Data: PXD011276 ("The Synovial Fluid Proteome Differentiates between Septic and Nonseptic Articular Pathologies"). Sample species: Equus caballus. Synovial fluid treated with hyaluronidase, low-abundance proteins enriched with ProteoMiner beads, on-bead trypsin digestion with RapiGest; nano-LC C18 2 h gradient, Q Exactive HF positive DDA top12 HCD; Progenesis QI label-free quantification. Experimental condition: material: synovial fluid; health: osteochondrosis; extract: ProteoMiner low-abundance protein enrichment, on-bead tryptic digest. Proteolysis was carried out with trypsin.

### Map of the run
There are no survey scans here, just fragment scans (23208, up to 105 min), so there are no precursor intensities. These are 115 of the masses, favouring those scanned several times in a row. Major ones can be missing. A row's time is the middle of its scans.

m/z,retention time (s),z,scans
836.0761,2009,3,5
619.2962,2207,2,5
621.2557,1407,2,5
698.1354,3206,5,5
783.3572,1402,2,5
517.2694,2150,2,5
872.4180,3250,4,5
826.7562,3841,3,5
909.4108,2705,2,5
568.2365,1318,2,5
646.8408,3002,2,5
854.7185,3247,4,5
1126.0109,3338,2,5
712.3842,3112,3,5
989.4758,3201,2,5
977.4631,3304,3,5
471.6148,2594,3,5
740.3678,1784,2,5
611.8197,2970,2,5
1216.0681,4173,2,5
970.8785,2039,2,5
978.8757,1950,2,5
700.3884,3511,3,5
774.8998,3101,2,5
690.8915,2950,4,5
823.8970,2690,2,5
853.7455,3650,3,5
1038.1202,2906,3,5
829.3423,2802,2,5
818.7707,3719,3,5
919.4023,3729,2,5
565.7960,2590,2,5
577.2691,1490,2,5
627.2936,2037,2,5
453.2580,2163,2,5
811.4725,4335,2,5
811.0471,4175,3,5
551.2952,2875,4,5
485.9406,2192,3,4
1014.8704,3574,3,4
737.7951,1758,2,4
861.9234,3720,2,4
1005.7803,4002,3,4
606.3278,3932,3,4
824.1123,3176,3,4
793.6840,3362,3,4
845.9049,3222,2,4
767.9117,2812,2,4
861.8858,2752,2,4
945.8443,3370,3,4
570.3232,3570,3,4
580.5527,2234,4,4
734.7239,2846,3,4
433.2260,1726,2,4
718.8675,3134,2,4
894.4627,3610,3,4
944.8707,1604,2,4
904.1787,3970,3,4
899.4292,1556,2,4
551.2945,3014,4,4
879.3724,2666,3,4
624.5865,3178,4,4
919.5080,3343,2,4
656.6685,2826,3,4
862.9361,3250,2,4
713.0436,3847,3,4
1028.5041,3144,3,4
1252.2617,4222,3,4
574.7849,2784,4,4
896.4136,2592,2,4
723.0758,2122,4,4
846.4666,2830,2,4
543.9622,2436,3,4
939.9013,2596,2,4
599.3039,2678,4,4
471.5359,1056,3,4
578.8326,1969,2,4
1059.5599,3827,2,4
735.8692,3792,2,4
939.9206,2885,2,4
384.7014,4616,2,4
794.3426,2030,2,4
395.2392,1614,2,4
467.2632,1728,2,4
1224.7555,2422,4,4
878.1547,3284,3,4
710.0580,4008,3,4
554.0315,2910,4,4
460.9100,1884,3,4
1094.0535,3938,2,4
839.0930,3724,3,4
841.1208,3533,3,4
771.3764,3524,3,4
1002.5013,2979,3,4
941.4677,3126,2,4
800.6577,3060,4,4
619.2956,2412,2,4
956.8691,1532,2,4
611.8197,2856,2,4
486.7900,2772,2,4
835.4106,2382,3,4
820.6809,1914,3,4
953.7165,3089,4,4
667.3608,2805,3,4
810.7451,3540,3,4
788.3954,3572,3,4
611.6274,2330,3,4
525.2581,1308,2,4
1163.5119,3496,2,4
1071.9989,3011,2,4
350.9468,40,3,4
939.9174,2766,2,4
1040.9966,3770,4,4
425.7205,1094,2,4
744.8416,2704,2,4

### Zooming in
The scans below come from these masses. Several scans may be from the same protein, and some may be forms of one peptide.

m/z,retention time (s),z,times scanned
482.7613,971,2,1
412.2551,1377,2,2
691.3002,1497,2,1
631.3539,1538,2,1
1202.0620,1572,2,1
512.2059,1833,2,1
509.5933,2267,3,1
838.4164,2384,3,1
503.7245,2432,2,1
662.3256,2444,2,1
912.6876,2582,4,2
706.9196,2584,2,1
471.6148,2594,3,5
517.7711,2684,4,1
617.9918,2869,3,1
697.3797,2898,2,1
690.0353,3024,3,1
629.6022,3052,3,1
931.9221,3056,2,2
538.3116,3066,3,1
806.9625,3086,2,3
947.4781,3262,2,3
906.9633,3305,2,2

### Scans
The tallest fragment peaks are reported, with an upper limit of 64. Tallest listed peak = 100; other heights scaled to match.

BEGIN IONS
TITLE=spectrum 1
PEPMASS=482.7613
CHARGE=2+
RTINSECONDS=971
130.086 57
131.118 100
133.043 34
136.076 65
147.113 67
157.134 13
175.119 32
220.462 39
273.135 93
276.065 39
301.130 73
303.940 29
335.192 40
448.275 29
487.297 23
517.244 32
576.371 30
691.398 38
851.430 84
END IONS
Peptide: IC[Carbamidomethyl]DKLSTK (firm, 99%)
Identified fragments: {"y1-NH3": 130.086, "immonium C(cam)": 133.043, "y1": 147.113, "internal-C[Carbamidomethyl]D": 276.065, "y3": 335.192, "y4": 448.275, "b4": 517.244, "y5": 576.371, "y6": 691.398, "y7": 851.430}

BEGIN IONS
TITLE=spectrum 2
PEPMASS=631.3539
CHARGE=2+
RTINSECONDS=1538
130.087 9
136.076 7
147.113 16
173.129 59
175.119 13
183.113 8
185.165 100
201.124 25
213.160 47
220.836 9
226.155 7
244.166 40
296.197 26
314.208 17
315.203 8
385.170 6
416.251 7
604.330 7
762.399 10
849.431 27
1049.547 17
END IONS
Peptide: LVTVSSASTTAPK (firm, 99%)
Identified fragments: {"y1-NH3": 130.087, "y1": 147.113, "internal-VT-CO": 173.129, "internal-VT-H2O": 183.113, "a2": 185.165, "internal-VT": 201.124, "b2": 213.160, "y2-H2O": 226.155, "y2": 244.166, "b3-H2O": 296.197, "b3": 314.208, "y3": 315.203, "y4": 416.251, "y6": 604.330, "y8": 762.399, "y9": 849.431, "y11": 1049.547}

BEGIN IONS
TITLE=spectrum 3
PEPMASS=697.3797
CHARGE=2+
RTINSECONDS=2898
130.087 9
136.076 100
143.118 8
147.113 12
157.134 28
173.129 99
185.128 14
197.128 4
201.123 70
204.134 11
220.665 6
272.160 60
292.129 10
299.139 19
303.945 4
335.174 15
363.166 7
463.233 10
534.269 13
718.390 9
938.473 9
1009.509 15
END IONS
Peptide: TVAIAGYALAQMGK (firm, 99%)
Identified fragments: {"y1-NH3": 130.087, "immonium Y": 136.076, "y1": 147.113, "internal-AI-CO": 157.134, "a2": 173.129, "internal-AI": 185.128, "b2": 201.123, "y2": 204.134, "b3": 272.160, "internal-AGY": 292.129, "y3": 335.174, "internal-AGYA": 363.166, "y4": 463.233, "y5": 534.269, "y7": 718.390, "y9": 938.473, "y10": 1009.509}

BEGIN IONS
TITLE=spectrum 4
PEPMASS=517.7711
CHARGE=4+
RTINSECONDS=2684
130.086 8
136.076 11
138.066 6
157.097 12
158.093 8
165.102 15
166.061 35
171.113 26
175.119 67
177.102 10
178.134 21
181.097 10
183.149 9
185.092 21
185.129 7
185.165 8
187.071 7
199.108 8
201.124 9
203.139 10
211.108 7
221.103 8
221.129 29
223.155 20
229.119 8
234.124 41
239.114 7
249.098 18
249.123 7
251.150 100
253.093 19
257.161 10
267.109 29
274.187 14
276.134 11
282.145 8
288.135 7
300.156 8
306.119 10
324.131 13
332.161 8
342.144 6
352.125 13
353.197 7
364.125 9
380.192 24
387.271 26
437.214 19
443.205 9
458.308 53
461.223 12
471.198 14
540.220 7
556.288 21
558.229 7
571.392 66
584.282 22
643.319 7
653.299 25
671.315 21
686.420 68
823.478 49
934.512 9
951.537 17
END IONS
Peptide: LHEGFSPTTFQHDLALVR (firm, 99%)
Identified fragments: {"internal-SP-CO": 157.097, "y1-NH3": 158.093, "internal-PT-CO": 171.113, "y1": 175.119, "internal-PT-H2O": 181.097, "internal-SP": 185.092, "internal-LA": 185.129, "internal-EG": 187.071, "internal-PT": 199.108, "internal-DL-CO": 201.124, "internal-TF-CO": 221.129, "a2": 223.155, "internal-DL": 229.119, "internal-HE-CO": 239.114, "internal-HE-H2O": 249.098, "internal-TF": 249.123, "b2": 251.150, "internal-HD": 253.093, "y2-NH3": 257.161, "internal-HE": 267.109, "y2": 274.187, "internal-FQ": 276.134, "internal-PTT-H2O": 282.145, "internal-PTT": 300.156, "internal-HEG-H2O": 306.119, "internal-HEG": 324.131, "internal-FSP": 332.161, "b3": 380.192, "y3": 387.271, "b4": 437.214, "y4": 458.308, "internal-HEGF": 471.198, "a5": 556.288, "y5": 571.392, "b5": 584.282, "a6": 643.319, "b6-H2O": 653.299, "b6": 671.315, "y6": 686.420, "y7": 823.478, "y8-NH3": 934.512, "y8": 951.537}

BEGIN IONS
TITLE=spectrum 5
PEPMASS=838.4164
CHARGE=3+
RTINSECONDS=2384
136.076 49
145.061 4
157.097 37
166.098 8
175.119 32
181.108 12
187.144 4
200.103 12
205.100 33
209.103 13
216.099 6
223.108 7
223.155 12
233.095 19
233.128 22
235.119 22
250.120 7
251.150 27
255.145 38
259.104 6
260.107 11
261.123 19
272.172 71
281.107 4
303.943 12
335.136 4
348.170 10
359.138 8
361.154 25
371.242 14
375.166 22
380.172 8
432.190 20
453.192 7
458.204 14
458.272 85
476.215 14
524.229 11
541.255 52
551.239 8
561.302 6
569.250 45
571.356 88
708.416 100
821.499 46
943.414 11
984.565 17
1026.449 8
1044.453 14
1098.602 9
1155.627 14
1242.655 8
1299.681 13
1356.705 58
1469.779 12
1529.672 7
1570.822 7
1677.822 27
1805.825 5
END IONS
Peptide: TMQAHPYNTLGGSGNYLHLSVPR (firm, 99%)
Identified fragments: {"immonium Y": 136.076, "internal-GS": 145.061, "y1": 175.119, "internal-AH-CO": 181.108, "internal-QA": 200.103, "a2": 205.100, "internal-AH": 209.103, "internal-NT": 216.099, "internal-LH-CO": 223.155, "b2": 233.095, "internal-PY-CO": 233.128, "internal-HP": 235.119, "internal-LH": 251.150, "y2-NH3": 255.145, "internal-SGN": 259.104, "internal-MQ": 260.107, "internal-PY": 261.123, "y2": 272.172, "internal-GNY": 335.136, "b3": 361.154, "y3": 371.242, "internal-PYN": 375.166, "b4": 432.190, "y4": 458.272, "internal-PYNT": 476.215, "a5": 541.255, "b5-H2O": 551.239, "b5": 569.250, "y5": 571.356, "y6": 708.416, "y7": 821.499, "b8": 943.414, "y8": 984.565, "b9-H2O": 1026.449, "b9": 1044.453, "y9": 1098.602, "y10": 1155.627, "y11": 1242.655, "y12": 1299.681, "y13": 1356.705, "y14": 1469.779, "b15": 1529.672, "y15": 1570.822, "b17": 1805.825}

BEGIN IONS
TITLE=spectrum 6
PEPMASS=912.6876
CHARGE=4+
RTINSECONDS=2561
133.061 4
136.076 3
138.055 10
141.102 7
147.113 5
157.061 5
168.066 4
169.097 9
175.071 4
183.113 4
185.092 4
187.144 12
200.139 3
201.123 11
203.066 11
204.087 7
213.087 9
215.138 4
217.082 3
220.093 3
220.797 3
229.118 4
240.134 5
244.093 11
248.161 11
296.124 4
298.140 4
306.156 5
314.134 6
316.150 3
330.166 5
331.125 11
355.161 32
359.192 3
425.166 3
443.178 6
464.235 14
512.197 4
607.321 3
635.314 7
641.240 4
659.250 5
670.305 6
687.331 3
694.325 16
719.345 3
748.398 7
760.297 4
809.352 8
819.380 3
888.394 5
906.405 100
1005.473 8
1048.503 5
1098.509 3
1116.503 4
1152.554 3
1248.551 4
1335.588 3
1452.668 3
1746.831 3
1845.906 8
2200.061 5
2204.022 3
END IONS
Peptide: TLDPAHLGQN[Deamidated]GVQREEVPAADLSDQVPDTESETK (good, 90%); alternatively TLDPAHLGQ[Deamidated]NGVQREEVPAADLSDQVPDTESETK (speculative, 5%)
These differ only in where the modification sits.
Identified fragments for the leading candidate: {"internal-PA-CO": 141.102, "y1": 147.113, "internal-PA": 169.097, "internal-SD-CO": 175.071, "internal-LS-H2O": 183.113, "internal-DP-CO": 185.092, "a2": 187.144, "internal-LS": 201.123, "internal-SD": 203.066, "internal-DP": 213.087, "b2": 215.138, "internal-DT": 217.082, "internal-LD": 229.118, "internal-PAA": 240.134, "internal-QN[Deamidated]": 244.093, "y2": 248.161, "internal-PDT-H2O": 296.124, "internal-DLS-H2O": 298.140, "internal-PAH": 306.156, "internal-PDT": 314.134, "internal-DLS": 316.150, "b3": 330.166, "internal-SDQ": 331.125, "internal-PAAD": 355.161, "y3-H2O": 359.192, "internal-PDTE": 443.178, "y4": 464.235, "a6": 607.321, "b6": 635.314, "internal-PDTESE": 659.250, "y6": 694.325, "b7": 748.398, "y7": 809.352, "y8-H2O": 888.394, "y8": 906.405, "y9": 1005.473, "b10": 1048.503, "y10-NH3": 1116.503, "y11": 1248.551, "y12": 1335.588, "b16": 1746.831, "b17": 1845.906, "b21": 2200.061}

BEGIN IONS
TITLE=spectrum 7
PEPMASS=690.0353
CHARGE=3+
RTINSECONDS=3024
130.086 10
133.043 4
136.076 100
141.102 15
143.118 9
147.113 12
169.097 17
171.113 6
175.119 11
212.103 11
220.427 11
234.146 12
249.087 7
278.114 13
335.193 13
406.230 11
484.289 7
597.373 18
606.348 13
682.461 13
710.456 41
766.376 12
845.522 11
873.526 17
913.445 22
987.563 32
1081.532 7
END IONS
Peptide: VRVELLYNPAFC[Carbamidomethyl]SLATSK (firm, 99%)
Identified fragments: {"y1-NH3": 130.086, "immonium C(cam)": 133.043, "immonium Y": 136.076, "internal-PA-CO": 141.102, "y1": 147.113, "internal-PA": 169.097, "internal-NP": 212.103, "y2": 234.146, "internal-YN": 278.114, "y3": 335.193, "y4": 406.230, "b4": 484.289, "b5": 597.373, "y6": 606.348, "a6": 682.461, "b6": 710.456, "y7": 766.376, "a7": 845.522, "b7": 873.526, "y8": 913.445, "b8": 987.563, "y10": 1081.532}

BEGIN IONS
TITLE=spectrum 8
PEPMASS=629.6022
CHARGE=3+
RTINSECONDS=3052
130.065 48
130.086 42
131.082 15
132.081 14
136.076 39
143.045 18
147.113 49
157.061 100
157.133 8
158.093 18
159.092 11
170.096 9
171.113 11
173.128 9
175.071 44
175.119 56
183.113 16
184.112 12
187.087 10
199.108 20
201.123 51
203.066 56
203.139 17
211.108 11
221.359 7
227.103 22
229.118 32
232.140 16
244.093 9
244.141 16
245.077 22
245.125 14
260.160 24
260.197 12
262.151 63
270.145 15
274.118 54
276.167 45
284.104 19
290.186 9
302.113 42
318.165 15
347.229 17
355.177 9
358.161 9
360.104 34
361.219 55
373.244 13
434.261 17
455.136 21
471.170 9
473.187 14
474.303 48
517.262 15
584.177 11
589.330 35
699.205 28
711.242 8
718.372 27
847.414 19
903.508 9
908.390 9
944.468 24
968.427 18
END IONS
Peptide: SDLDEDIMPEEDIVSR, carrying an aluminium ion in place of three protons (+23.958 Da) at an undetermined site (good, 90%)
Identified fragments: {"y1-NH3": 158.093, "a2": 175.071, "y1": 175.119, "b2": 203.066, "y2-H2O": 244.141, "y2-NH3": 245.125, "y2": 262.151, "internal-EDI": 358.161, "y3": 361.219, "b4": 455.136, "internal-PEED": 471.170, "y4": 474.303, "b5": 584.177, "y5": 589.330, "b6": 699.205, "y6": 718.372, "y7": 847.414, "y8": 944.468}

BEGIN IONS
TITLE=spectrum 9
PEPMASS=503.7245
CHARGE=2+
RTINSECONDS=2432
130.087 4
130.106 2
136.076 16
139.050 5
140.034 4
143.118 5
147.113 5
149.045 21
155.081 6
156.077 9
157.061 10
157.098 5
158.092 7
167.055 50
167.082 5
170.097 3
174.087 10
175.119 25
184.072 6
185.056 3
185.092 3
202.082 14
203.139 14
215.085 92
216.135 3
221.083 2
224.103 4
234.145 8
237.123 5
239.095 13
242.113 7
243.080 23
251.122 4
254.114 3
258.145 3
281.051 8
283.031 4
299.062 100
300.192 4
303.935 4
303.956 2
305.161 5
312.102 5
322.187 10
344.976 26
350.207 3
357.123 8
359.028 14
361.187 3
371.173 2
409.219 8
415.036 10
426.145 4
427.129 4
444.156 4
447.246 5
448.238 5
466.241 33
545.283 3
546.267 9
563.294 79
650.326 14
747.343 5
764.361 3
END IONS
Peptide: C[Pyro-carbamidomethyl]VNSPGSFR (fair, 75%)
Identified fragments: {"internal-PG": 155.081, "internal-SP-CO": 157.098, "y1-NH3": 158.092, "internal-SP-H2O": 167.082, "internal-NS-CO": 174.087, "y1": 175.119, "internal-NS-H2O": 184.072, "internal-SP": 185.092, "internal-NS": 202.082, "a2": 215.085, "internal-SPG-H2O": 224.103, "internal-SPG": 242.113, "b2": 243.080, "y2-NH3": 305.161, "y2": 322.187, "b3": 357.123, "y3": 409.219, "b4-H2O": 426.145, "b4-NH3": 427.129, "b4": 444.156, "y4": 466.241, "y5-H2O": 545.283, "y5-NH3": 546.267, "y5": 563.294, "y6": 650.326, "y7-NH3": 747.343}

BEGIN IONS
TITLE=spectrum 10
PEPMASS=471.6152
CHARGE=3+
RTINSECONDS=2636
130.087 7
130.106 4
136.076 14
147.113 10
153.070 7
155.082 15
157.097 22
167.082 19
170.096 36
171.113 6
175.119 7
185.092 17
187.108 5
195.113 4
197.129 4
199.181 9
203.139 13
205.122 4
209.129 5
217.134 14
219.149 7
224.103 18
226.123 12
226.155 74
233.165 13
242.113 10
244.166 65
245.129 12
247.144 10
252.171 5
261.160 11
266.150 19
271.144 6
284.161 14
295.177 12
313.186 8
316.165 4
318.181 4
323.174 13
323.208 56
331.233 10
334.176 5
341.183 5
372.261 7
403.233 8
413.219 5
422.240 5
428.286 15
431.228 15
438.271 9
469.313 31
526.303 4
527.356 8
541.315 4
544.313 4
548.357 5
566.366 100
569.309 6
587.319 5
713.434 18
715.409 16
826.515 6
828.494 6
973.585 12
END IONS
Peptide: VGPSVFIFPPKPK (firm, 99%)
Identified fragments: {"y1-NH3": 130.087, "y1": 147.113, "internal-GP": 155.082, "b2": 157.097, "internal-PS-H2O": 167.082, "internal-PS": 185.092, "internal-SV": 187.108, "internal-PP": 195.113, "internal-FP-CO": 217.134, "internal-VF-CO": 219.149, "internal-GPS-H2O": 224.103, "a3": 226.155, "internal-FI-CO": 233.165, "internal-GPS": 242.113, "y2": 244.166, "internal-FP": 245.129, "internal-VF": 247.144, "internal-FI": 261.160, "internal-PSV-H2O": 266.150, "internal-PSV": 284.161, "a4": 313.186, "internal-SVF-H2O": 316.165, "b4-H2O": 323.174, "internal-PPK": 323.208, "internal-SVF": 334.176, "b4": 341.183, "y3": 372.261, "b5-H2O": 422.240, "internal-PSVF": 431.228, "y4": 469.313, "internal-PSVFI": 544.313, "y5": 566.366, "b6-H2O": 569.309, "b6": 587.319, "y6": 713.434, "y7": 826.515, "y8": 973.585}

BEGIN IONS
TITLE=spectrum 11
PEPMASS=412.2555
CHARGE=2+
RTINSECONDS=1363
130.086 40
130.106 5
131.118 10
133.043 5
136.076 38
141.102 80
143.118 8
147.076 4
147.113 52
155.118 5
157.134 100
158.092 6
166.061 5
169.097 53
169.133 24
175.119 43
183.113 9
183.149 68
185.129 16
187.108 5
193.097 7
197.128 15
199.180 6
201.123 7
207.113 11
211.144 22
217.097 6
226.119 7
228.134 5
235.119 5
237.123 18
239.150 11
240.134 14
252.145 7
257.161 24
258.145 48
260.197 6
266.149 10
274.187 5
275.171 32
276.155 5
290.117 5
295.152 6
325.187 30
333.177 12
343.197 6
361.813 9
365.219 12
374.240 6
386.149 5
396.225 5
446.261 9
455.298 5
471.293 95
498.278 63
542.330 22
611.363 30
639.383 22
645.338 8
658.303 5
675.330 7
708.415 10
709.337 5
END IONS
Peptide: ALPAPVQK (firm, 99%)
Identified fragments: {"y1-NH3": 130.086, "y1": 147.113, "a2": 157.134, "b2": 185.129, "y2-H2O": 257.161, "y2-NH3": 258.145, "internal-PAP": 266.149, "y2": 275.171, "internal-PVQ": 325.187, "internal-PAPV": 365.219, "y3": 374.240, "internal-APVQ": 396.225, "y4": 471.293, "y5": 542.330, "y6": 639.383}

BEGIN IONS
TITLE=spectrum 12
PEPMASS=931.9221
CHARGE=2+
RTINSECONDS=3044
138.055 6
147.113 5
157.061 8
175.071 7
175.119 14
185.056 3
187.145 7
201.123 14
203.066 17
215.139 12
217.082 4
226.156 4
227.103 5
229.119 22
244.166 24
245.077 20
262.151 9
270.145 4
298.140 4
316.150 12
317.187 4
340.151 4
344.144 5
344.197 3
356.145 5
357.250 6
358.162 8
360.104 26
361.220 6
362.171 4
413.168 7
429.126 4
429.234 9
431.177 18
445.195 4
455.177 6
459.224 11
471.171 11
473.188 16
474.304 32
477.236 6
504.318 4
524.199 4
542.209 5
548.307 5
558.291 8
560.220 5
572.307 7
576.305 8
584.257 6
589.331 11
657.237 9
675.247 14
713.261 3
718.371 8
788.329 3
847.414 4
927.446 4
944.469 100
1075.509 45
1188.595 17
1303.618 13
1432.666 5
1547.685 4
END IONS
Relative to scan 8, the neutral mass is about 23.96 Da lighter. The peaks in common include that scan's y1, y2, y3, y4, y5, y6, y7 and y8. Shifted by that mass: that scan's b4 to 431.177, b5 to 560.220, b6 to 675.247.
Peptide: SDLDEDIMPEEDIVSR (firm, 99%)
Identified fragments: {"a2": 175.071, "y1": 175.119, "b2-H2O": 185.056, "internal-DL-CO": 201.123, "b2": 203.066, "internal-DE-CO": 217.082, "internal-PE": 227.103, "internal-DL": 229.119, "internal-DE": 245.077, "y2": 262.151, "b3-H2O": 298.140, "b3": 316.150, "internal-LDE-H2O": 340.151, "internal-DLD": 344.144, "y3-NH3": 344.197, "internal-PEE": 356.145, "internal-LDE": 358.162, "internal-DED": 360.104, "y3": 361.220, "b4-H2O": 413.168, "b4": 431.177, "internal-PEED": 471.171, "internal-DLDE": 473.188, "y4": 474.304, "b5-H2O": 542.209, "b5": 560.220, "y5-NH3": 572.307, "internal-PEEDI": 584.257, "y5": 589.331, "b6-H2O": 657.237, "b6": 675.247, "y6": 718.371, "b7": 788.329, "y7": 847.414, "y8-NH3": 927.446, "y8": 944.469, "y9": 1075.509, "y10": 1188.595, "y11": 1303.618, "y12": 1432.666, "y13": 1547.685}

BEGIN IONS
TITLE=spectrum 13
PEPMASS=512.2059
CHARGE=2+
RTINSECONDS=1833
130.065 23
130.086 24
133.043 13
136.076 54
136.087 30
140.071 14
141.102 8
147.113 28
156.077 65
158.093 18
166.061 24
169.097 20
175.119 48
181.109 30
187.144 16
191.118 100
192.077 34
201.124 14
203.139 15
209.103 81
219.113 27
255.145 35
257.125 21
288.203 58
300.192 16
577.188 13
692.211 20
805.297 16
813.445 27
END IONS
Peptide: AFLDC[Carbamidomethyl]C[Carbamidomethyl]TH (firm, 99%)
Identified fragments: {"immonium C(cam)": 133.043, "y1": 156.077, "a2": 191.118, "b2": 219.113, "y2": 257.125, "y4": 577.188, "y5": 692.211, "y6": 805.297}

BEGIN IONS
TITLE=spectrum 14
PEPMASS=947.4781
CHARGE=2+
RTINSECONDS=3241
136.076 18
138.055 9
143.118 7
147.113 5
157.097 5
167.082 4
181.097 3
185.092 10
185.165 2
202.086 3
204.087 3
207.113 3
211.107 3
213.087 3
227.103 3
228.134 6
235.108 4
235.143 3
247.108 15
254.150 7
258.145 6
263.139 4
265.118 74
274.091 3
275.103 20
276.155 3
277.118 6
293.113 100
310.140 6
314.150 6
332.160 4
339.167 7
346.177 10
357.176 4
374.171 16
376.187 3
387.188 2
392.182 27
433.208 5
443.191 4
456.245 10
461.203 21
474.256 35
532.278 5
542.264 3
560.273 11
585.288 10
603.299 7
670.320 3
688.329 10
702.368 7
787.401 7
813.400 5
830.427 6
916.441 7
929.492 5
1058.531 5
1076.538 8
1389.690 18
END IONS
Peptide: EYVLPSFEVQVEPTEK (firm, 99%)
Identified fragments: {"immonium Y": 136.076, "y1": 147.113, "internal-PS-CO": 157.097, "internal-PS-H2O": 167.082, "internal-PS": 185.092, "internal-SF-CO": 207.113, "internal-EP": 227.103, "internal-VQ": 228.134, "internal-SF": 235.108, "internal-YV-CO": 235.143, "y2-H2O": 258.145, "internal-YV": 263.139, "a2": 265.118, "b2-H2O": 275.103, "y2": 276.155, "internal-FE": 277.118, "b2": 293.113, "internal-PSF-H2O": 314.150, "internal-PSF": 332.160, "internal-EVQ-H2O": 339.167, "internal-EVQ": 357.176, "b3-H2O": 374.171, "internal-FEV": 376.187, "b3": 392.182, "y4-H2O": 456.245, "internal-PSFE": 461.203, "y4": 474.256, "internal-PSFEV": 560.273, "y5-H2O": 585.288, "y5": 603.299, "internal-PSFEVQ": 688.329, "y6": 702.368, "y7-NH3": 813.400, "y7": 830.427, "y8": 929.492, "y9": 1058.531, "y12": 1389.690}

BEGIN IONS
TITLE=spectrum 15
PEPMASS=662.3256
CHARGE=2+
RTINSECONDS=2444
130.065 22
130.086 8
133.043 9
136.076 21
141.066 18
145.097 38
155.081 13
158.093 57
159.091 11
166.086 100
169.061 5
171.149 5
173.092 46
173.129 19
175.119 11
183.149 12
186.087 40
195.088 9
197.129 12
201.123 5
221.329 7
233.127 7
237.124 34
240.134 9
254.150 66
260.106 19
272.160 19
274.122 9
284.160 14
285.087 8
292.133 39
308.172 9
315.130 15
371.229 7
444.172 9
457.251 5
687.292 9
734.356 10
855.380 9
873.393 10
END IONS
Peptide: NAEEKDVSLTAF (firm, 99%)
Identified fragments: {"a2": 158.093, "y1": 166.086, "b2-NH3": 169.061, "b2": 186.087, "y2": 237.124, "b3": 315.130, "b4": 444.172, "b6": 687.292, "b8-H2O": 855.380, "b8": 873.393}

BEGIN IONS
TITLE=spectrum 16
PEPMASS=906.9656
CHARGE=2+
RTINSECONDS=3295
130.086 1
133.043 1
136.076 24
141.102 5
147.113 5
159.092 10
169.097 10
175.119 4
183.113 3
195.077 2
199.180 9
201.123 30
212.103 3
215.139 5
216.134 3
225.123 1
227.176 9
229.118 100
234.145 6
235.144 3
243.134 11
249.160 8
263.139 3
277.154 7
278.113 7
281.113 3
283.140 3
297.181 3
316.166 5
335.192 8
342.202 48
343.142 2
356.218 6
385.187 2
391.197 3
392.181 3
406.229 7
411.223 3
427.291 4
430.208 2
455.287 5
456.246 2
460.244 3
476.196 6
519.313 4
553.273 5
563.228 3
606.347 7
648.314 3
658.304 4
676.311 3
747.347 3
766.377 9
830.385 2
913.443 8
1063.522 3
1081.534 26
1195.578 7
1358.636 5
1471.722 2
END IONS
Compared with scan 7, the neutral mass is about 255.17 Da lighter. The peaks in common include that scan's y1, y2, y3, y4, y6, y7, y8 and y10. Moved by the same mass: that scan's b4 to 229.118 (b2 here), b5 to 342.202 (b3 here), b6 to 455.287 (b4 here).
Peptide: VELLYNPAFC[Carbamidomethyl]SLATSK (firm, 99%)
Identified fragments: {"y1-NH3": 130.086, "immonium C(cam)": 133.043, "immonium Y": 136.076, "internal-PA-CO": 141.102, "y1": 147.113, "internal-PA": 169.097, "internal-LL-CO": 199.180, "a2": 201.123, "internal-NP": 212.103, "internal-EL-CO": 215.139, "y2-H2O": 216.134, "internal-EL-H2O": 225.123, "internal-LL": 227.176, "b2": 229.118, "y2": 234.145, "internal-EL": 243.134, "internal-LY-CO": 249.160, "internal-LY": 277.154, "internal-YN": 278.113, "internal-NPA": 283.140, "internal-PAF": 316.166, "y3": 335.192, "b3": 342.202, "internal-ELL": 356.218, "internal-LYN": 391.197, "y4": 406.229, "a4": 427.291, "internal-NPAF": 430.208, "b4": 455.287, "internal-PAFC[Carbamidomethyl]": 476.196, "y5": 519.313, "internal-PAFC[Carbamidomethyl]S": 563.228, "y6": 606.347, "internal-PAFC[Carbamidomethyl]SL": 676.311, "y7": 766.377, "y8": 913.443, "y10-H2O": 1063.522, "y10": 1081.534, "y11": 1195.578, "y12": 1358.636, "y13": 1471.722}

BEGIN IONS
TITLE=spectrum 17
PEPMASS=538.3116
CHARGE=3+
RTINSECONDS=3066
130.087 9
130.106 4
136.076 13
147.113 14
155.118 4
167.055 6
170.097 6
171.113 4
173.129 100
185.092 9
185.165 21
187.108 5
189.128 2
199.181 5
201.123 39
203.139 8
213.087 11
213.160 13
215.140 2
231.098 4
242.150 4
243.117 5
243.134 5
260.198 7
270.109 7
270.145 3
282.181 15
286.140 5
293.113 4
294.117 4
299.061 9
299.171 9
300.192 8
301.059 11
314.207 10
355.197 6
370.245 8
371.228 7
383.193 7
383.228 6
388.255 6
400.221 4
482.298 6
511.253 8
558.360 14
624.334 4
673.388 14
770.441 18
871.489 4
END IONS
Peptide: TVIVSIETPDGIQIK (firm, 99%)
Identified fragments: {"y1-NH3": 130.087, "y1": 147.113, "internal-GI": 171.113, "a2": 173.129, "internal-PD-CO": 185.092, "internal-VI-CO": 185.165, "internal-VS": 187.108, "b2": 201.123, "internal-PD": 213.087, "internal-VI": 213.160, "internal-IE-CO": 215.140, "internal-ET": 231.098, "internal-IQ": 242.150, "internal-IE": 243.134, "y2": 260.198, "internal-PDG": 270.109, "internal-IVS-H2O": 282.181, "internal-DGI": 286.140, "internal-GIQ": 299.171, "internal-IVS": 300.192, "b3": 314.207, "y3-H2O": 370.245, "y3-NH3": 371.228, "internal-PDGI": 383.193, "y3": 388.255, "b5-H2O": 482.298, "internal-PDGIQ": 511.253, "y5": 558.360, "internal-PDGIQI": 624.334, "y6": 673.388, "y7": 770.441, "y8": 871.489}

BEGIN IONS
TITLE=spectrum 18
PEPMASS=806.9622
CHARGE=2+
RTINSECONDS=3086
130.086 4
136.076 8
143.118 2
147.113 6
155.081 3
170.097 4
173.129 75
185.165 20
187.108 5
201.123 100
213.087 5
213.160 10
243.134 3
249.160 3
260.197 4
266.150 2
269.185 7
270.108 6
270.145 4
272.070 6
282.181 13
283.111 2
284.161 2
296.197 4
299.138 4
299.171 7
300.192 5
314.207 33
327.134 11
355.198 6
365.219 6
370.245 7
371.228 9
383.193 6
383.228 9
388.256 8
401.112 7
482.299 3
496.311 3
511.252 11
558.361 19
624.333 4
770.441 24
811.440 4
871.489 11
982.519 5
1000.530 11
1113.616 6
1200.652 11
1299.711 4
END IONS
Same neutral mass as scan 17, at another charge and at about the same time. Shared peaks include scan 17's b2, b3, y1, y2, y3, y5, y7 and y8.
Peptide: TVIVSIETPDGIQIK (firm, 99%)
Identified fragments: {"y1-NH3": 130.086, "y1": 147.113, "a2": 173.129, "internal-VI-CO": 185.165, "internal-VS": 187.108, "b2": 201.123, "internal-PD": 213.087, "internal-VI": 213.160, "internal-IE": 243.134, "y2": 260.197, "internal-PDG": 270.108, "internal-IVS-H2O": 282.181, "b3-H2O": 296.197, "internal-GIQ": 299.171, "internal-IVS": 300.192, "b3": 314.207, "y3-H2O": 370.245, "y3-NH3": 371.228, "internal-PDGI": 383.193, "y3": 388.256, "b5-H2O": 482.299, "internal-PDGIQ": 511.252, "y5": 558.361, "internal-PDGIQI": 624.333, "y7": 770.441, "y8": 871.489, "y9-H2O": 982.519, "y9": 1000.530, "y10": 1113.616, "y11": 1200.652, "y12": 1299.711}

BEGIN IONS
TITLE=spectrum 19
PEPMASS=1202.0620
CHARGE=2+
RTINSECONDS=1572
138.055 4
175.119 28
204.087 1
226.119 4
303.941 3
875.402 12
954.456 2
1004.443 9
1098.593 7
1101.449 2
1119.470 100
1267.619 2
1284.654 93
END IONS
Peptide: YSSLGC[Carbamidomethyl]QPPEGEHDARVPFTR (tentative, 55%)
Identified fragments: {"y1": 175.119, "internal-QP": 226.119, "y9": 1098.593, "b10-H2O": 1101.449, "b10": 1119.470, "y11-NH3": 1267.619, "y11": 1284.654}

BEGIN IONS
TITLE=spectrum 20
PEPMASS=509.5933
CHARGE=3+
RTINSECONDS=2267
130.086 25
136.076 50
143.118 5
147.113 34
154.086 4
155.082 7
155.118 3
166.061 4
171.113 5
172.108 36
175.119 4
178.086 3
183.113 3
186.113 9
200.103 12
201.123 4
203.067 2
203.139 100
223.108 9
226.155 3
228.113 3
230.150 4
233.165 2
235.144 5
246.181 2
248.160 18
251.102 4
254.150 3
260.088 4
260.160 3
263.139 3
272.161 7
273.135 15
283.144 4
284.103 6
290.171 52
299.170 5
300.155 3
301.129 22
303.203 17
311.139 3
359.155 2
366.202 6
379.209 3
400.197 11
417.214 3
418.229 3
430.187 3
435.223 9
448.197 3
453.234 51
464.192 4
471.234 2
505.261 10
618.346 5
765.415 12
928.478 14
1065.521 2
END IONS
Peptide: [Carbamidomethyl]-AAVYHYFISDGVK (fair, 75%)
Identified fragments: {"y1-NH3": 130.086, "immonium Y": 136.076, "y1": 147.113, "a2": 172.108, "b2": 200.103, "y2": 246.181, "internal-SDG": 260.088, "b3": 299.170, "y3": 303.203, "internal-SDGV": 359.155, "internal-VYH": 400.197, "y4": 418.229, "internal-HYF": 448.197, "internal-YHY": 464.192, "internal-AVYH": 471.234, "y5": 505.261, "y6": 618.346, "y7": 765.415, "y8": 928.478}

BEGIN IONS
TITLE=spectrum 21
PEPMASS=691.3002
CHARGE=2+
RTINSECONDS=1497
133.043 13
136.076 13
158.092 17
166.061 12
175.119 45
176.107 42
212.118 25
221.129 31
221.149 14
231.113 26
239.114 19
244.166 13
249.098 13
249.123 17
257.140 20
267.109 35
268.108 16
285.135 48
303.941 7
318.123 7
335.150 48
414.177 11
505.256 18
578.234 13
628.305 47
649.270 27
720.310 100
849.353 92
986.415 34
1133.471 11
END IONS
Peptide: FTFHEAANEC[Carbamidomethyl]R (firm, 99%)
Identified fragments: {"immonium C(cam)": 133.043, "y1-NH3": 158.092, "y1": 175.119, "a2": 221.129, "b2-H2O": 231.113, "internal-HE-CO": 239.114, "internal-HE-H2O": 249.098, "b2": 249.123, "internal-FH-CO": 257.140, "internal-HE": 267.109, "internal-FH": 285.135, "y2-NH3": 318.123, "y2": 335.150, "internal-FHE": 414.177, "y4": 578.234, "y5": 649.270, "y6": 720.310, "y7": 849.353, "y8": 986.415, "y9": 1133.471}

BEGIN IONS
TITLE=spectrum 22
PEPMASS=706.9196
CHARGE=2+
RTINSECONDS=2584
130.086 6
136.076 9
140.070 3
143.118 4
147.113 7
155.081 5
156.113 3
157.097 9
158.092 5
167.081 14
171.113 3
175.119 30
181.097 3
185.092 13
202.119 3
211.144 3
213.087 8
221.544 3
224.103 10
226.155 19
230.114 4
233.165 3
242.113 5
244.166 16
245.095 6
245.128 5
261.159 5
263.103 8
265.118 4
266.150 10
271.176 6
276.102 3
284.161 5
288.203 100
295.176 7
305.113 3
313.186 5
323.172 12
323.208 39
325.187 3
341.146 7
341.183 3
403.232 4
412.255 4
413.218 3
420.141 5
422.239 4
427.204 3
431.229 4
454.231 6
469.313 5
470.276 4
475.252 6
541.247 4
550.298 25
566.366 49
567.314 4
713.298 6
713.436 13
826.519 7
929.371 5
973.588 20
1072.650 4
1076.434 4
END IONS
Same neutral mass as scan 10, in a different charge state. Shared peaks include scan 10's b4, y1, y2, y4, y5, y6, y7 and y8.
Peptide: VGPSVFIFPPKPK (firm, 99%)
Identified fragments: {"y1-NH3": 130.086, "y1": 147.113, "b2": 157.097, "internal-GPS-H2O": 224.103, "a3": 226.155, "internal-GPS": 242.113, "y2": 244.166, "internal-PSV-H2O": 266.150, "internal-PSV": 284.161, "a4": 313.186, "b4-H2O": 323.172, "internal-PPK": 323.208, "b4": 341.183, "b5-H2O": 422.239, "internal-PSVF": 431.229, "y4": 469.313, "internal-FPPK": 470.276, "y5": 566.366, "y6": 713.436, "y7": 826.519, "y8": 973.588, "y9": 1072.650}

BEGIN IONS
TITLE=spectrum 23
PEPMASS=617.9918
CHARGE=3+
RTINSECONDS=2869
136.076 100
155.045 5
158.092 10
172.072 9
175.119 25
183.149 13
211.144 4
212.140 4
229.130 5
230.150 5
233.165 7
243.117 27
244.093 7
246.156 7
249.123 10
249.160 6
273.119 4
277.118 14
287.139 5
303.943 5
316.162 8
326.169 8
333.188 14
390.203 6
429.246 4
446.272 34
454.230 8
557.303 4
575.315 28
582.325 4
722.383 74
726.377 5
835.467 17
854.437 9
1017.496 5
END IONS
Peptide: GNTKPIDQYIFELSAR (firm, 99%)
Identified fragments: {"immonium Y": 136.076, "b2-NH3": 155.045, "y1-NH3": 158.092, "b2": 172.072, "y1": 175.119, "internal-PI-CO": 183.149, "internal-PI": 211.144, "internal-TK-H2O": 212.140, "y2-NH3": 229.130, "internal-TK": 230.150, "internal-DQ": 244.093, "y2": 246.156, "internal-FE-CO": 249.123, "b3": 273.119, "internal-FE": 277.118, "y3-NH3": 316.162, "internal-PID": 326.169, "y3": 333.188, "internal-IFE": 390.203, "y4-NH3": 429.246, "y4": 446.272, "internal-PIDQ": 454.230, "y5-H2O": 557.303, "y5": 575.315, "y6": 722.383, "b7": 726.377, "y7": 835.467, "b8": 854.437, "b9": 1017.496}

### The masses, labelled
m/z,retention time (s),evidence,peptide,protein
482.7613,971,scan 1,IC[Carbamidomethyl]DKLSTK,Vitamin D-binding protein (F6T0P6)
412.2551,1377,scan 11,ALPAPVQK,a variant or close relative of IGHM
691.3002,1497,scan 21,FTFHEAANEC[Carbamidomethyl]R,ACAN
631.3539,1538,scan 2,LVTVSSASTTAPK,IGHM
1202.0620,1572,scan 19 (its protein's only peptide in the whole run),YSSLGC[Carbamidomethyl]QPPEGEHDARVPFTR (uncertain),"ZSWIM4, if the peptide is right (rests on one peptide)"
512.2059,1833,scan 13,AFLDC[Carbamidomethyl]C[Carbamidomethyl]TH,Complement C3 (A0A9L0RG95)
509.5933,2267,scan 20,[Carbamidomethyl]-AAVYHYFISDGVK (uncertain),"Complement C3 (A0A9L0RG95), if the peptide is right"
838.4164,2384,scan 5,TMQAHPYNTLGGSGNYLHLSVPR,Complement C3 (A0A9L0RG95)
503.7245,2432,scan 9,C[Pyro-carbamidomethyl]VNSPGSFR (uncertain),"FBLN1, if the peptide is right"
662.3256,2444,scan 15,NAEEKDVSLTAF,Complement C3 (A0A9L0RG95)
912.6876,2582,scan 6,TLDPAHLGQN[Deamidated]GVQREEVPAADLSDQVPDTESETK (site uncertain),a variant or close relative of Complement C3 (A0A9L0RG95)
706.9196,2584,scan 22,VGPSVFIFPPKPK,IGHM
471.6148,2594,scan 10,VGPSVFIFPPKPK,IGHM
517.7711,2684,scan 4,LHEGFSPTTFQHDLALVR,F12
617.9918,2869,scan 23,GNTKPIDQYIFELSAR,Vitamin D-binding protein (F6T0P6)
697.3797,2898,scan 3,TVAIAGYALAQMGK,a variant or close relative of Complement C3 (A0A9L0RG95)
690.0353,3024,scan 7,VRVELLYNPAFC[Carbamidomethyl]SLATSK,Complement C3 (A0A9L0RG95)
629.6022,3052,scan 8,"SDLDEDIMPEEDIVSR and an aluminium ion in place of three protons (+23.958 Da), position not fixed by the fragments",Complement C3 (A0A9L0RG95)
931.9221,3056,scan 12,SDLDEDIMPEEDIVSR,Complement C3 (A0A9L0RG95)
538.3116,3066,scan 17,TVIVSIETPDGIQIK,Complement C3 (A0A9L0RG95)
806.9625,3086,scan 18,TVIVSIETPDGIQIK,Complement C3 (A0A9L0RG95)
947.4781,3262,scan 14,EYVLPSFEVQVEPTEK,Complement C3 (A0A9L0RG95)
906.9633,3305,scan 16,VELLYNPAFC[Carbamidomethyl]SLATSK,Complement C3 (A0A9L0RG95)

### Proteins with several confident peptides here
- Scans 1 and 23: 2 peptides of Vitamin D-binding protein (GC, F6T0P6). These scans cover residues 299-306 and 352-367 of its 488 residues.
- Scans 2, 10, 11 and 22: 3 peptides of Immunoglobulin heavy constant mu (IGHM, A0A5F5PLA4) or of its close relatives.
- Scans 3, 5, 6, 7, 8, 12, 13, 14, 15, 16, 17 and 18: 10 peptides of Complement C3 (C3, A0A9L0RG95) or of its close relatives. Scan 20 may belong here too.